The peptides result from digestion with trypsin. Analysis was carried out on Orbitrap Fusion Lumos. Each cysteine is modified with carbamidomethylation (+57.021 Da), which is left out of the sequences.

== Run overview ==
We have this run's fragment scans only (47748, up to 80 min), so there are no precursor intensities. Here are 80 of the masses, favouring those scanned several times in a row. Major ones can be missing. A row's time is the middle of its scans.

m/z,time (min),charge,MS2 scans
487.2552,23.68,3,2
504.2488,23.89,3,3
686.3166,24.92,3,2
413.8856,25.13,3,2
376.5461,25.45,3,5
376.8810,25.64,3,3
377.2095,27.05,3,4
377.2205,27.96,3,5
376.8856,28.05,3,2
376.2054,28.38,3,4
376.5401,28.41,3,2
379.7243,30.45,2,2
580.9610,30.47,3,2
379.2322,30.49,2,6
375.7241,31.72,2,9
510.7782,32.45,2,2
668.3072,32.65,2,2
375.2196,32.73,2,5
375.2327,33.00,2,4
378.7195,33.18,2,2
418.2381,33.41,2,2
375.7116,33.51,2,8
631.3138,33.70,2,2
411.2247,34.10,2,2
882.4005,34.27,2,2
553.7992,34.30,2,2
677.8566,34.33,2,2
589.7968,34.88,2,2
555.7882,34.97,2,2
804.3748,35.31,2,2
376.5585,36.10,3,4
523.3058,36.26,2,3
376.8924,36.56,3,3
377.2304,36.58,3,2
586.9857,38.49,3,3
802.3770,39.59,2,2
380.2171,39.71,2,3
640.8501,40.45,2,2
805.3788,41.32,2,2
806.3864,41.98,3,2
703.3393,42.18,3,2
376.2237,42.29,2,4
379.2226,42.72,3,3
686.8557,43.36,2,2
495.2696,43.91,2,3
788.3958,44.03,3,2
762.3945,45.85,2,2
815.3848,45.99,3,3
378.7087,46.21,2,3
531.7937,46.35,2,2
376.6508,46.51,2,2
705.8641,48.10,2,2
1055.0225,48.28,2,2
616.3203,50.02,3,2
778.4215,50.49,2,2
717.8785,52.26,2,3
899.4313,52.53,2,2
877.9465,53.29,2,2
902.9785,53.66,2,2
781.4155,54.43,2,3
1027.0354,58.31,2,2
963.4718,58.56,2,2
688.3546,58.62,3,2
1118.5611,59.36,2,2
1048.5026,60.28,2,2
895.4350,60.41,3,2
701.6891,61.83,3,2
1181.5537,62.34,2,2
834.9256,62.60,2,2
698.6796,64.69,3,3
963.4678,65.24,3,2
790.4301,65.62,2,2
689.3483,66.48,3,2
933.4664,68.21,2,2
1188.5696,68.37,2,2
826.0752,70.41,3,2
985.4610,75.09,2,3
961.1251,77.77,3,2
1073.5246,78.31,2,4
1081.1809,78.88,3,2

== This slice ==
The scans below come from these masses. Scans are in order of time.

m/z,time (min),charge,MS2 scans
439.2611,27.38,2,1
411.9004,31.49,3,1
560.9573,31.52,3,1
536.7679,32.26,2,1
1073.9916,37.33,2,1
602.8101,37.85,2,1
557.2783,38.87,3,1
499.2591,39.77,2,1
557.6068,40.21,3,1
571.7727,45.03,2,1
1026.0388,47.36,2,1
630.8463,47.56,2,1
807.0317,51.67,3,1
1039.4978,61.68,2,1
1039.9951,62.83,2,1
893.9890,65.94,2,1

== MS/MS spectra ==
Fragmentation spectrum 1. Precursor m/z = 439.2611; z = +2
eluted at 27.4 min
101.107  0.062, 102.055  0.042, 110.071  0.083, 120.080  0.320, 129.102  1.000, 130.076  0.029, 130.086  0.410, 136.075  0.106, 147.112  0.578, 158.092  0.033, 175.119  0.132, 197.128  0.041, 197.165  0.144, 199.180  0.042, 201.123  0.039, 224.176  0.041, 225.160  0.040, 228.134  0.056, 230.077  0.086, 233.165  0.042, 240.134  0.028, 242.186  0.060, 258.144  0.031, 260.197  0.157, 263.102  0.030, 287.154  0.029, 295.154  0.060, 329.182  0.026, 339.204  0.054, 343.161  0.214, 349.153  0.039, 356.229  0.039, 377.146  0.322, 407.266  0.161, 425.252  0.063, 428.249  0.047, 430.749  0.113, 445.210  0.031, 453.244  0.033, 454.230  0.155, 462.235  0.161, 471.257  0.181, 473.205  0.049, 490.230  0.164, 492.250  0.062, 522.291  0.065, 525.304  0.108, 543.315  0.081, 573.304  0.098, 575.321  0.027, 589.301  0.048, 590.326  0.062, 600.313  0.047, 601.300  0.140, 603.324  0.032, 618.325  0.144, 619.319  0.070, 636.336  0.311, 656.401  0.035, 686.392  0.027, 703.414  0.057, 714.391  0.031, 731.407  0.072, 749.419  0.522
Peptide: KLNDFIK [low, 50%]; else KLNDFLK [low, 50%]
Peak identities under the best match:
101.107,a1
120.080,imm F
129.102,y1-H2O
130.086,y1-NH3
147.112,y1
224.176,b2-H2O
225.160,b2-NH3
228.134,internal LN
230.077,internal ND
242.186,b2
260.197,y2
263.102,internal DF
339.204,b3-NH3
343.161,internal LND
356.229,b3
377.146,internal NDF
407.266,y3
430.749,precursor-NH3²⁺
453.244,b4-H2O
454.230,b4-NH3
471.257,b4
490.230,internal LNDF
522.291,y4
590.326,a5
600.313,b5-H2O
601.300,b5-NH3
618.325,b5
636.336,y5
703.414,a6
731.407,b6
749.419,y6

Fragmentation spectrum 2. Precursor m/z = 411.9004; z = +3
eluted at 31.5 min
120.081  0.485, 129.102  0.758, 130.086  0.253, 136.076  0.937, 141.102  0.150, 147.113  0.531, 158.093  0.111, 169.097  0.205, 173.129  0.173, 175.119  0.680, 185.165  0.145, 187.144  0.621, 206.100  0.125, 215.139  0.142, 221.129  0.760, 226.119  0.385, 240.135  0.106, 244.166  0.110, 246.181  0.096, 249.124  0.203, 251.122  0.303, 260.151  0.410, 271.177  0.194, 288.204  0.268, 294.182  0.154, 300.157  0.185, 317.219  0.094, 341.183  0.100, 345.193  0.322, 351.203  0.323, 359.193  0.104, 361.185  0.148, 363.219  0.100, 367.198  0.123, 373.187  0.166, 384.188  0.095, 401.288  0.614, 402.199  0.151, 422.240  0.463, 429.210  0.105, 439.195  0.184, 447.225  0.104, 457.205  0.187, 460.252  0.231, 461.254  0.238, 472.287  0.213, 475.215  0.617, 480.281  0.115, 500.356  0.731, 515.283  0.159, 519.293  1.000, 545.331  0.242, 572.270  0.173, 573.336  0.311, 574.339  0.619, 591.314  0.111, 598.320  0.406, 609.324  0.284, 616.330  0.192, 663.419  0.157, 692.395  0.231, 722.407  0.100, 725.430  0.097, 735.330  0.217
Peptide: KEGSITVPAGFK [high, 99%]
Peak identities:
120.081,imm F
129.102,y1-H2O
130.086,y1-NH3
147.113,y1
226.119,internal PAG
240.135,b2-H2O
260.151,y5²⁺
294.182,y2
300.157,b6-NH3²⁺
351.203,y3
359.193,internal GSIT
373.187,internal PAGF
384.188,b4-H2O
402.199,b4
422.240,y4
515.283,b5
519.293,y5
598.320,b6-H2O
616.330,b6

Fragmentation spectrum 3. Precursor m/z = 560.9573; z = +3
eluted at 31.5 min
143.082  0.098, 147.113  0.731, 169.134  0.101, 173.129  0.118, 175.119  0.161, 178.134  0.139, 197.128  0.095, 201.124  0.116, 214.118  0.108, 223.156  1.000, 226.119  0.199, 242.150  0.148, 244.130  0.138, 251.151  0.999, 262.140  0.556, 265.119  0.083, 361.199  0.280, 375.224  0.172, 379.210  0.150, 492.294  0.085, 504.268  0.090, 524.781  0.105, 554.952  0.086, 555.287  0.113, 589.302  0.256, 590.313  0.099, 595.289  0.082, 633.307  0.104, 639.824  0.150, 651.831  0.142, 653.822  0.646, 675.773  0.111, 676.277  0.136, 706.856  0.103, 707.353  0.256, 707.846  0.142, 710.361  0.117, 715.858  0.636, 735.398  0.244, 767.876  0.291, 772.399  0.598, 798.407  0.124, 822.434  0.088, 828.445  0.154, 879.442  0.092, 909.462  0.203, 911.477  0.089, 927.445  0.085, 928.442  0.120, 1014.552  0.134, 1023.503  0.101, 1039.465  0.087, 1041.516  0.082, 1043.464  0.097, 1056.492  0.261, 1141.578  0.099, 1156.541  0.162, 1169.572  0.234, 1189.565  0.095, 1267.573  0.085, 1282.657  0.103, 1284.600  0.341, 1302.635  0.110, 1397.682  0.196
Peptide: HLQLAVRN[Deamidated]DEELN[Deamidated]K [fairly high, 90%]
Peak identities:
147.113,y1
223.156,a2
242.150,internal LQ
244.130,y2-H2O
251.151,b2
262.140,y2
361.199,b3-H2O
375.224,y3
379.210,b3
492.294,b4
504.268,y4
524.781,b9²⁺
554.952,precursor-H2O³⁺
555.287,precursor-NH3³⁺
589.302,b10²⁺
595.289,y10²⁺
633.307,y5
651.831,y11²⁺
653.822,b11²⁺
706.856,y12-H2O²⁺
707.353,y12-NH3²⁺
710.361,b12²⁺
715.858,y12²⁺
767.876,b13²⁺
772.399,y13²⁺
1189.565,y10

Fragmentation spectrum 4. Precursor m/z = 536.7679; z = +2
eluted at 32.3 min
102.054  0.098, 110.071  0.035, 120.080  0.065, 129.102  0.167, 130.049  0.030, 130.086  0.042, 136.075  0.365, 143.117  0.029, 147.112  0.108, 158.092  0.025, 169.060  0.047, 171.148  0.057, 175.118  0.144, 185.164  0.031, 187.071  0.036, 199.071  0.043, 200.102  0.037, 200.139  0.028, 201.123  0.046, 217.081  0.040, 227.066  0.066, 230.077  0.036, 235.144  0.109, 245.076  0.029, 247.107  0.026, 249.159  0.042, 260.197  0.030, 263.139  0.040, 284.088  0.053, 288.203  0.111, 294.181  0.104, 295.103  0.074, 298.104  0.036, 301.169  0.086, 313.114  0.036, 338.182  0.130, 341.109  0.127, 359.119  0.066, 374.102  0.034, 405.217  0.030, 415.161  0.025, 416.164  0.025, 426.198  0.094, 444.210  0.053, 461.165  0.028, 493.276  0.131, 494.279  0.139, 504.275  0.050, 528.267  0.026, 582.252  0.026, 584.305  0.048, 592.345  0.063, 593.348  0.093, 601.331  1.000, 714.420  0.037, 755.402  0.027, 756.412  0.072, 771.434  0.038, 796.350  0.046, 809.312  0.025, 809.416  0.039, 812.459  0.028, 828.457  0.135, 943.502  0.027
Peptide: no reliable match

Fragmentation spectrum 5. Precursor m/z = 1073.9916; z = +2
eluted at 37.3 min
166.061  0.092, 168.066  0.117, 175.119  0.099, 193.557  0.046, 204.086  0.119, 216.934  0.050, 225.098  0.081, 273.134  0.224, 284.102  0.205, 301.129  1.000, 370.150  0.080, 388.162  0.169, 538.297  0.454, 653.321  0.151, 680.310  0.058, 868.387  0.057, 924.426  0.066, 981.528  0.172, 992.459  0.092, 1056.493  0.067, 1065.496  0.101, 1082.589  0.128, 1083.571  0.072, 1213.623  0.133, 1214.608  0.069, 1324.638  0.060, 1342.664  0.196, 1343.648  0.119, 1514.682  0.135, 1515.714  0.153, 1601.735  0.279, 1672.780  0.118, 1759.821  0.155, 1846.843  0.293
Peptide: YHSSAAGDEM[Oxidation]TSLKDYVTR [high, 99%]
Peak identities:
175.119,y1
225.098,internal HS
273.134,a2
301.129,b2
370.150,b3-H2O
388.162,b3
538.297,y4
653.321,y5
981.528,y8
992.459,y18²⁺
1065.496,precursor-NH3²⁺
1082.589,y9
1601.735,y14
1672.780,y15
1759.821,y16
1846.843,y17

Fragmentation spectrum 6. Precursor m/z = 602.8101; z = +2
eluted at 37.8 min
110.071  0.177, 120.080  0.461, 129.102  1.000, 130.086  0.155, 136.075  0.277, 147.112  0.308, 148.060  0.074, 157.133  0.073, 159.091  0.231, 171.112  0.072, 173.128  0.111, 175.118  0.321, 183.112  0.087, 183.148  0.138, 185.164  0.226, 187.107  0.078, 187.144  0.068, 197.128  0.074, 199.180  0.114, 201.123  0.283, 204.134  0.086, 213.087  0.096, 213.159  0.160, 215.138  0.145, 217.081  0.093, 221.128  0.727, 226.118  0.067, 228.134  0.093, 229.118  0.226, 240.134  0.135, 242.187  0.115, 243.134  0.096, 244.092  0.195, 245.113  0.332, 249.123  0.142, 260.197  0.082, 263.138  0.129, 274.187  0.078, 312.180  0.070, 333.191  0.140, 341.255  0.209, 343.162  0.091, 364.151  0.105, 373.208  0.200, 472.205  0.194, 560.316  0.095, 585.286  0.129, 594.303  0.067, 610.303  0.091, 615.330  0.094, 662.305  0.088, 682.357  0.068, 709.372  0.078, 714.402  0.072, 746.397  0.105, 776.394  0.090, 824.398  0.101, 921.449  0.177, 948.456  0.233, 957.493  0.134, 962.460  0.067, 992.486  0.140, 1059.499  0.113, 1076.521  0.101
Peptide: KQSDWGGLWK [high, 99%]
Peak identities:
129.102,y1-H2O
130.086,y1-NH3
147.112,y1
159.091,imm W
240.134,b2-NH3
333.191,y2
560.316,y5
746.397,y6
948.456,y8
1076.521,y9

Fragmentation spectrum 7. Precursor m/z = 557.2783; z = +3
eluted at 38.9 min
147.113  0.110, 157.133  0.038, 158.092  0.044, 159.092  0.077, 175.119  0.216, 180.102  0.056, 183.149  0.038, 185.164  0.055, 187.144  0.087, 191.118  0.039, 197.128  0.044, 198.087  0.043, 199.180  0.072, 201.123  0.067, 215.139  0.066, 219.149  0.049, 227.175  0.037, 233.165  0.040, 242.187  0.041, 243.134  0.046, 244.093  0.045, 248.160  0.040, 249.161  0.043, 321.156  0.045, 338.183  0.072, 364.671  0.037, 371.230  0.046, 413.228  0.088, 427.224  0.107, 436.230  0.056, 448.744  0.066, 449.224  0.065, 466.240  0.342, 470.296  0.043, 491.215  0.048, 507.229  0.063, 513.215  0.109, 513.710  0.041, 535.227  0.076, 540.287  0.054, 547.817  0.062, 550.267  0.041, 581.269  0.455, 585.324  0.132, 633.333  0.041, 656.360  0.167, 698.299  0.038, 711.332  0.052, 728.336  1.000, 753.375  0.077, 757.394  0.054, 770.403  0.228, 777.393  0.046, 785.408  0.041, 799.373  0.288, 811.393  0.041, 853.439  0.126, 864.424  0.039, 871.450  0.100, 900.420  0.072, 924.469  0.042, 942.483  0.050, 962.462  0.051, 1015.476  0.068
Peptide: KLEVDANTAFDQYR [high, 99%]
Peak identities:
158.092,y1-NH3
175.119,y1
215.139,internal LE-CO
242.187,b2
243.134,internal LE
244.093,internal DQ
321.156,y2-NH3
338.183,y2
364.671,y5²⁺
371.230,b3
427.224,b8-H2O²⁺
436.230,b8²⁺
466.240,y3
470.296,b4
581.269,y4
585.324,b5
656.360,b6
728.336,y5
753.375,b7-NH3
770.403,b7
799.373,y6
853.439,b8-H2O
871.450,b8
900.420,y7
924.469,b9-H2O
942.483,b9

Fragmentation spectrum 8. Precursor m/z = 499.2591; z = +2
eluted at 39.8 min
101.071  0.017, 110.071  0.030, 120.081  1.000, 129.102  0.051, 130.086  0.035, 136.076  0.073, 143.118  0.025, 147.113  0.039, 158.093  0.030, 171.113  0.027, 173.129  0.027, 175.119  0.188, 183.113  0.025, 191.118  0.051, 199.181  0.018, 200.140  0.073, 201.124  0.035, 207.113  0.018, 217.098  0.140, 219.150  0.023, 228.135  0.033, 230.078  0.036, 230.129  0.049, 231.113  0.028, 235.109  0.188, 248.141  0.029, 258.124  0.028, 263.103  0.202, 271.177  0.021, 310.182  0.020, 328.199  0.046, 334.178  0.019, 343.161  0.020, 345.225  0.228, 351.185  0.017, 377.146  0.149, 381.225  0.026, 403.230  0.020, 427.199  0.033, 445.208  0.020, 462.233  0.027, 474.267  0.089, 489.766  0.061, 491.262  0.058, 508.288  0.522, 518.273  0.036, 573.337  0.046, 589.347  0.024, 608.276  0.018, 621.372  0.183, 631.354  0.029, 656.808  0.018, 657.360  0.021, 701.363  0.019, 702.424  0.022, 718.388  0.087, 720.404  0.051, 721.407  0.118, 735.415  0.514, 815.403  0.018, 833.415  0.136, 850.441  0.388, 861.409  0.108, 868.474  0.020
Peptide: FDNLYGIR [high, 99%]
Peak identities:
120.081,imm F
136.076,imm Y
143.118,internal GI-CO
158.093,y1-NH3
171.113,internal GI
175.119,y1
200.140,internal NL-CO
228.135,internal NL
230.078,internal DN
235.109,a2
263.103,b2
271.177,y2-NH3
328.199,y3-NH3
334.178,internal LYG
343.161,internal DNL
345.225,y3
377.146,b3
491.262,y4-NH3
508.288,y4
621.372,y5
718.388,y6-NH3
735.415,y6
833.415,y7-NH3
850.441,y7

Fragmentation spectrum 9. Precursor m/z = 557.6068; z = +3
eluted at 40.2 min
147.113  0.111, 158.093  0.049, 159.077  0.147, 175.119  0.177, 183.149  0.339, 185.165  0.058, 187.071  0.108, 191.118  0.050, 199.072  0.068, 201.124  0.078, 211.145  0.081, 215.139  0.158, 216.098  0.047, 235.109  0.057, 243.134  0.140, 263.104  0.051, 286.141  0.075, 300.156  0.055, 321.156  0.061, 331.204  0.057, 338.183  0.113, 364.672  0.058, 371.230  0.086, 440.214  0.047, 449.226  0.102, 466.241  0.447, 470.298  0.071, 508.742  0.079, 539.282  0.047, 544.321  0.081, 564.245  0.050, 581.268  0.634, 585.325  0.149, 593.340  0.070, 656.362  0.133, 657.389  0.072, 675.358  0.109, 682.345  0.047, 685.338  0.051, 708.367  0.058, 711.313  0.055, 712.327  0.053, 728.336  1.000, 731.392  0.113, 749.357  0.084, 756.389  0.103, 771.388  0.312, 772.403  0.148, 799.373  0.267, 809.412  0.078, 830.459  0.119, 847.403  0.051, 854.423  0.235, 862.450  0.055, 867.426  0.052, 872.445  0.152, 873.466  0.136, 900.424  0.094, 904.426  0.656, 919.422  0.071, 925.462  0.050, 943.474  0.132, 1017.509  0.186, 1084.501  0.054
Against scan 7, this peptide measures about 0.99 Da heavier. Recurring here: that scan's y1, y2, y3, y4, y5, y5²⁺, y6 and y7. Moved by the same mass: that scan's b7 to 771.388, b8 to 872.445, b9 to 943.474.
Peptide: KLEVDAN[Deamidated]TAFDQYR [high, 99%]
Peak identities:
158.093,y1-NH3
159.077,internal DA-CO
175.119,y1
187.071,internal DA
215.139,internal LE-CO
235.109,internal FD-CO
243.134,internal LE
263.104,internal FD
286.141,internal VDA
321.156,y2-NH3
338.183,y2
364.672,y5²⁺
371.230,b3
466.241,y3
470.298,b4
564.245,y4-NH3
581.268,y4
585.325,b5
656.362,b6
711.313,y5-NH3
728.336,y5
771.388,b7
799.373,y6
854.423,b8-H2O
872.445,b8
900.424,y7
925.462,b9-H2O
943.474,b9

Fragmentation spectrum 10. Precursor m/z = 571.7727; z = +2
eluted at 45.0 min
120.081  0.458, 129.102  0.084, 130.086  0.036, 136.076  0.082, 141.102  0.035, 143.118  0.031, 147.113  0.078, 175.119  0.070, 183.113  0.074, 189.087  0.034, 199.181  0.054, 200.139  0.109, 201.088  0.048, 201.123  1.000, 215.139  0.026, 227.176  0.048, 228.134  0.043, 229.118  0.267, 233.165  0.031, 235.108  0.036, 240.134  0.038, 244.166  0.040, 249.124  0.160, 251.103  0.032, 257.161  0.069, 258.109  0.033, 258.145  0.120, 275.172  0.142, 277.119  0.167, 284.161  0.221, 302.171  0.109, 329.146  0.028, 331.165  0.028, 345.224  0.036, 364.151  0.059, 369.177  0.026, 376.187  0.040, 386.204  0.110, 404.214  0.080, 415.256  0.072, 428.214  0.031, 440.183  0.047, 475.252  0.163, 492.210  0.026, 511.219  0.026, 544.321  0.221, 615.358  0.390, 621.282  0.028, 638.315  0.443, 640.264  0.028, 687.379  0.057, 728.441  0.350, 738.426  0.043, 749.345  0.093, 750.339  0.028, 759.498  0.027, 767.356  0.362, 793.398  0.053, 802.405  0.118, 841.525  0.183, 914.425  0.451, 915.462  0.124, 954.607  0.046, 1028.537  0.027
Peptide: not identified

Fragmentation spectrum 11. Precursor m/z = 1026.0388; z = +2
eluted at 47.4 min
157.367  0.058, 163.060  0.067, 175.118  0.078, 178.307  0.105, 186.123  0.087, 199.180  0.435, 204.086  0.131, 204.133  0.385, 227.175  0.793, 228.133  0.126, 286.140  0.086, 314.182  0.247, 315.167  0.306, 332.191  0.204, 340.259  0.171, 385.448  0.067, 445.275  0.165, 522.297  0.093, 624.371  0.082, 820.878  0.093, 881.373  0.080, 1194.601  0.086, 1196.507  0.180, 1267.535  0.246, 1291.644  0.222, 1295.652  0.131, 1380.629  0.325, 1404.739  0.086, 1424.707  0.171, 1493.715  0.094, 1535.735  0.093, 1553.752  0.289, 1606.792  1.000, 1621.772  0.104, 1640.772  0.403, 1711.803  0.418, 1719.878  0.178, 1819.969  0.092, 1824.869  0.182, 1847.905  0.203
Peptide: LLIASEETYRDLSN[Deamidated]IQGK [high, 99%]
Peak identities:
186.123,y2-H2O
199.180,a2
204.133,y2
227.175,b2
314.182,y3-H2O
315.167,y3-NH3
332.191,y3
340.259,b3
445.275,y4
820.878,y14²⁺
1194.601,y10
1291.644,b11
1295.652,y11
1404.739,b12
1424.707,y12
1535.735,y13-H2O
1553.752,y13
1606.792,b14
1640.772,y14
1711.803,y15
1719.878,b15
1824.869,y16
1847.905,b16

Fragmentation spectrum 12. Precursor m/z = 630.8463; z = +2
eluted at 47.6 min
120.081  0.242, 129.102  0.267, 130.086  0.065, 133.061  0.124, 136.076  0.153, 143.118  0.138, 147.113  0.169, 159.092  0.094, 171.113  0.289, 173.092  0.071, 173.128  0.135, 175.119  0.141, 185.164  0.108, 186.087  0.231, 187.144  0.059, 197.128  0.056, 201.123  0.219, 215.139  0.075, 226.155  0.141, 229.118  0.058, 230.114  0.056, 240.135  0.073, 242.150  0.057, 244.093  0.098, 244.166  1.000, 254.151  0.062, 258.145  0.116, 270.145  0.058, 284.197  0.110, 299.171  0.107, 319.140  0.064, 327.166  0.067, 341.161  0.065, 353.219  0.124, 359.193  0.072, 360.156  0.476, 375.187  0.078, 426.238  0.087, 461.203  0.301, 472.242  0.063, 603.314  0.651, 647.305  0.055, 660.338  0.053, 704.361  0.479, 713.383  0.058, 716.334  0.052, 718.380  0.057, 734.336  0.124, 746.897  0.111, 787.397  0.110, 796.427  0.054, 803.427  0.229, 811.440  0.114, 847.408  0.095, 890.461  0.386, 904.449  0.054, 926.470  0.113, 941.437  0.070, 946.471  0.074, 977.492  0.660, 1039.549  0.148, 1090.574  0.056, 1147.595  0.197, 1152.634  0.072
Peptide: LGLSSVTPFDPK [high, 99%]
Peak identities:
120.081,imm F
129.102,y1-H2O
130.086,y1-NH3
143.118,a2
147.113,y1
171.113,b2
173.128,internal LS-CO
201.123,internal LS
226.155,y2-H2O
240.135,internal GLS-H2O
244.166,y2
258.145,internal GLS
284.197,b3
353.219,b4-H2O
359.193,y3
360.156,internal PFD
375.187,internal SSVT
461.203,internal TPFD
603.314,y5
704.361,y6
803.427,y7
890.461,y8
977.492,y9
1090.574,y10
1147.595,y11

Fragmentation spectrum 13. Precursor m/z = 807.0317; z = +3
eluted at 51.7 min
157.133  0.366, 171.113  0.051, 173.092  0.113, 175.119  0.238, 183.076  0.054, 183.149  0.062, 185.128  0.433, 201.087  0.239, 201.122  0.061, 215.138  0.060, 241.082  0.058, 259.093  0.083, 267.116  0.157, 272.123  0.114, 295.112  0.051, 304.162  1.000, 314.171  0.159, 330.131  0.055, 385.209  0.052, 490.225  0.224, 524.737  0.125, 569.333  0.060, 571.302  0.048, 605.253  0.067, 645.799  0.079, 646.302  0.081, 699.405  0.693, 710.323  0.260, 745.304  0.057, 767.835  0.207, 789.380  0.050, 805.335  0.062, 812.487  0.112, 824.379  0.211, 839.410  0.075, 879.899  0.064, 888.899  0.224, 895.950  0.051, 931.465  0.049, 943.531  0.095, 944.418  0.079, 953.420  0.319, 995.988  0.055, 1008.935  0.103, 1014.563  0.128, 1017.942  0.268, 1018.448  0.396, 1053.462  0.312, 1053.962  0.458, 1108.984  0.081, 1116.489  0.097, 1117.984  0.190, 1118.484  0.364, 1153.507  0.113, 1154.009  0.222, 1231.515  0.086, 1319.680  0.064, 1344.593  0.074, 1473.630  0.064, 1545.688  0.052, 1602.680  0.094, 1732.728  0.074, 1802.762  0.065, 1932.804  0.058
Peptide: LAEAEEELDELESRAEDADER [high, 99%]
Peak identities:
157.133,a2
173.092,internal AE-CO
175.119,y1
183.076,internal AE-H2O
185.128,b2
201.087,internal AE
241.082,internal EE-H2O
259.093,internal EE
272.123,internal AEA
304.162,y2
314.171,b3
330.131,internal EAE
385.209,b4
490.225,y4
524.737,y9²⁺
605.253,y5
645.799,y11²⁺
646.302,y11²⁺ 13C
710.323,y12²⁺
767.835,y13²⁺
805.335,y7
824.379,y14²⁺
879.899,y15-H2O²⁺
888.899,y15²⁺
953.420,y16²⁺
1008.935,y17-H2O²⁺
1017.942,y17²⁺
1018.448,y17²⁺ 13C
1053.462,y18²⁺
1053.962,y18²⁺ 13C
1108.984,y19-H2O²⁺
1117.984,y19²⁺
1118.484,y19²⁺ 13C
1153.507,y20²⁺
1154.009,y20²⁺ 13C

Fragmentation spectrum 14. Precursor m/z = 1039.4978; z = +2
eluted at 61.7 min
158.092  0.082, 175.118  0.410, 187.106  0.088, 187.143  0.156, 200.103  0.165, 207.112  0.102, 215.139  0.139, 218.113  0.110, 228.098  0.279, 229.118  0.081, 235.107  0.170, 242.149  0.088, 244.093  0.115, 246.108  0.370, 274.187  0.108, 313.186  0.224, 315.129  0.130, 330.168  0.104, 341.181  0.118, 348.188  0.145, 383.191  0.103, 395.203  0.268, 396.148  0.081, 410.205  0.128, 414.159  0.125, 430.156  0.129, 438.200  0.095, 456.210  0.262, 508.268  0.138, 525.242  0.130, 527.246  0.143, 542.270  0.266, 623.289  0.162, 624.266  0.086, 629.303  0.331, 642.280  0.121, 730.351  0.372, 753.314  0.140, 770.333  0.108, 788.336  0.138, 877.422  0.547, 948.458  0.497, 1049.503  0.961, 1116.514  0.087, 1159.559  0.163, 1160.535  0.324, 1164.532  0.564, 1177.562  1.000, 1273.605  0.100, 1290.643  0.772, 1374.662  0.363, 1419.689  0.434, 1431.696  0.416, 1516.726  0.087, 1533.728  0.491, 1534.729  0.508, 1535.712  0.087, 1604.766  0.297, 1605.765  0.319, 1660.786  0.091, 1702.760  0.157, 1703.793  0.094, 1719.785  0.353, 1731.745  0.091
Peptide: SGTIDANELQTAFTSFGYR [high, 99%]
Peak identities:
158.092,y1-NH3
175.118,y1
187.143,internal TI-CO
207.112,internal SF-CO
215.139,internal TI
218.113,a3
228.098,b3-H2O
229.118,internal ID
235.107,internal SF
242.149,internal LQ
244.093,internal NE
246.108,b3
315.129,internal ANE
330.168,internal TID
341.181,b4-H2O
395.203,y3
430.156,internal DANE
456.210,b5-H2O
525.242,y4-NH3
527.246,b6-H2O
542.270,y4
629.303,y5
730.351,y6
770.333,b8-H2O
788.336,b8
877.422,y7
948.458,y8
1049.503,y9
1159.559,y10-H2O
1160.535,y10-NH3
1177.562,y10
1290.643,y11
1419.689,y12
1533.728,y13
1534.729,y13 13C
1604.766,y14
1605.765,y14 13C
1702.760,y15-NH3
1719.785,y15

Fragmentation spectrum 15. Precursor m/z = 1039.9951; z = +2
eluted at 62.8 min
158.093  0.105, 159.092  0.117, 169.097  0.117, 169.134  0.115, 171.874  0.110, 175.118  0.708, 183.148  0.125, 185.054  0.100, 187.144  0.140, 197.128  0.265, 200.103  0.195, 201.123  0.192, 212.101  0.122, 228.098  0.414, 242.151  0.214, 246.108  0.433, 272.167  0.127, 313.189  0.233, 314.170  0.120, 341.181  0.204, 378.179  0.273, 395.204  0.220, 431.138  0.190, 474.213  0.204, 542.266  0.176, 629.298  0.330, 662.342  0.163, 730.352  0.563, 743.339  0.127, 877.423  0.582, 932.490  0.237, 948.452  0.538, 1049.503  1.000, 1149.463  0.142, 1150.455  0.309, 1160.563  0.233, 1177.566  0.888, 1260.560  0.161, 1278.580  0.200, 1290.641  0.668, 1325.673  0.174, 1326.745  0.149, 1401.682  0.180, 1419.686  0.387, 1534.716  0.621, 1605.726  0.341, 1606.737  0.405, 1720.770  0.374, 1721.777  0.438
Relative to scan 14, this peptide measures about 0.99 Da heavier. Recurring here: that scan's y5, y6, y7, y8, y9, y10, y11 and y12. Moved by the same mass: scan 14's y13 to 1534.716, y14 to 1605.726, y15 to 1720.770.
Peptide: SGTIDAN[Deamidated]ELQTAFTSFGYR [fairly high, 90%]
Peak identities:
158.093,y1-NH3
175.118,y1
228.098,b3-H2O
242.151,internal LQ
246.108,b3
341.181,b4-H2O
378.179,y3-NH3
395.204,y3
431.138,internal DAN[Deamidated]E
474.213,b5
542.266,y4
629.298,y5
730.352,y6
877.423,y7
948.452,y8
1049.503,y9
1177.566,y10
1290.641,y11
1401.682,y12-H2O
1419.686,y12
1534.716,y13
1605.726,y14
1606.737,y14 13C
1720.770,y15
1721.777,y15 13C

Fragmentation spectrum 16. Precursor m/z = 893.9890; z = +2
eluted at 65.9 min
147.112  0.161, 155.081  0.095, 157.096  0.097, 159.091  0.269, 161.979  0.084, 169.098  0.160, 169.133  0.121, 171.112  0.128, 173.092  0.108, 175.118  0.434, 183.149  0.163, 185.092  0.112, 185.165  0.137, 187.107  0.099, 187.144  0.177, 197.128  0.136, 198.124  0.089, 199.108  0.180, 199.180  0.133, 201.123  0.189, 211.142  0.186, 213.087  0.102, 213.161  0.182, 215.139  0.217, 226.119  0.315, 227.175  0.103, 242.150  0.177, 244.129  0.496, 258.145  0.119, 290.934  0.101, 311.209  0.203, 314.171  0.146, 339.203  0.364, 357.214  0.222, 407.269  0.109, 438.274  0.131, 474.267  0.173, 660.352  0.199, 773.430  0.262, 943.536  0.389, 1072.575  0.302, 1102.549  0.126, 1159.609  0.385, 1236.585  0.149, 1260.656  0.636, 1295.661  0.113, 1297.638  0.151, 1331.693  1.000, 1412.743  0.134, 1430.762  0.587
Peptide: AATIVATSEGILWALDR [high, 99%]
Peak identities:
155.081,internal AT-H2O
159.091,imm W
171.112,internal VA
173.092,internal AT
175.118,y1
185.165,internal IV-CO
187.144,internal TI-CO
197.128,internal TI-H2O
199.180,internal IL-CO
213.161,internal IV
215.139,internal TI
226.119,b3-H2O
227.175,internal IL
244.129,b3
339.203,b4-H2O
357.214,b4
438.274,b5-H2O
474.267,y4
660.352,y5
773.430,y6
943.536,y8
1072.575,y9
1159.609,y10
1260.656,y11
1331.693,y12
1412.743,y13-H2O
1430.762,y13

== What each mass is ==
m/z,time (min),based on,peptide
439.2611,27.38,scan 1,KLNDFIK (I or L uncertain)
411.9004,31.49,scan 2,KEGSITVPAGFK
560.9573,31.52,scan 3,HLQLAVRN[Deamidated]DEELN[Deamidated]K
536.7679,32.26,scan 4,unknown
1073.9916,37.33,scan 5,YHSSAAGDEM[Oxidation]TSLKDYVTR
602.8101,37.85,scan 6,KQSDWGGLWK
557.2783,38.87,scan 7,KLEVDANTAFDQYR
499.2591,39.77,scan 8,FDNLYGIR
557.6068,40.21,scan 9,KLEVDAN[Deamidated]TAFDQYR
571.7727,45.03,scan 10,unknown
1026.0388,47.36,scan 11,LLIASEETYRDLSN[Deamidated]IQGK
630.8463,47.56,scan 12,LGLSSVTPFDPK
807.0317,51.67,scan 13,LAEAEEELDELESRAEDADER
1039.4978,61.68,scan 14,SGTIDANELQTAFTSFGYR
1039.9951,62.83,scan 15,SGTIDAN[Deamidated]ELQTAFTSFGYR
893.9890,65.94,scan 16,AATIVATSEGILWALDR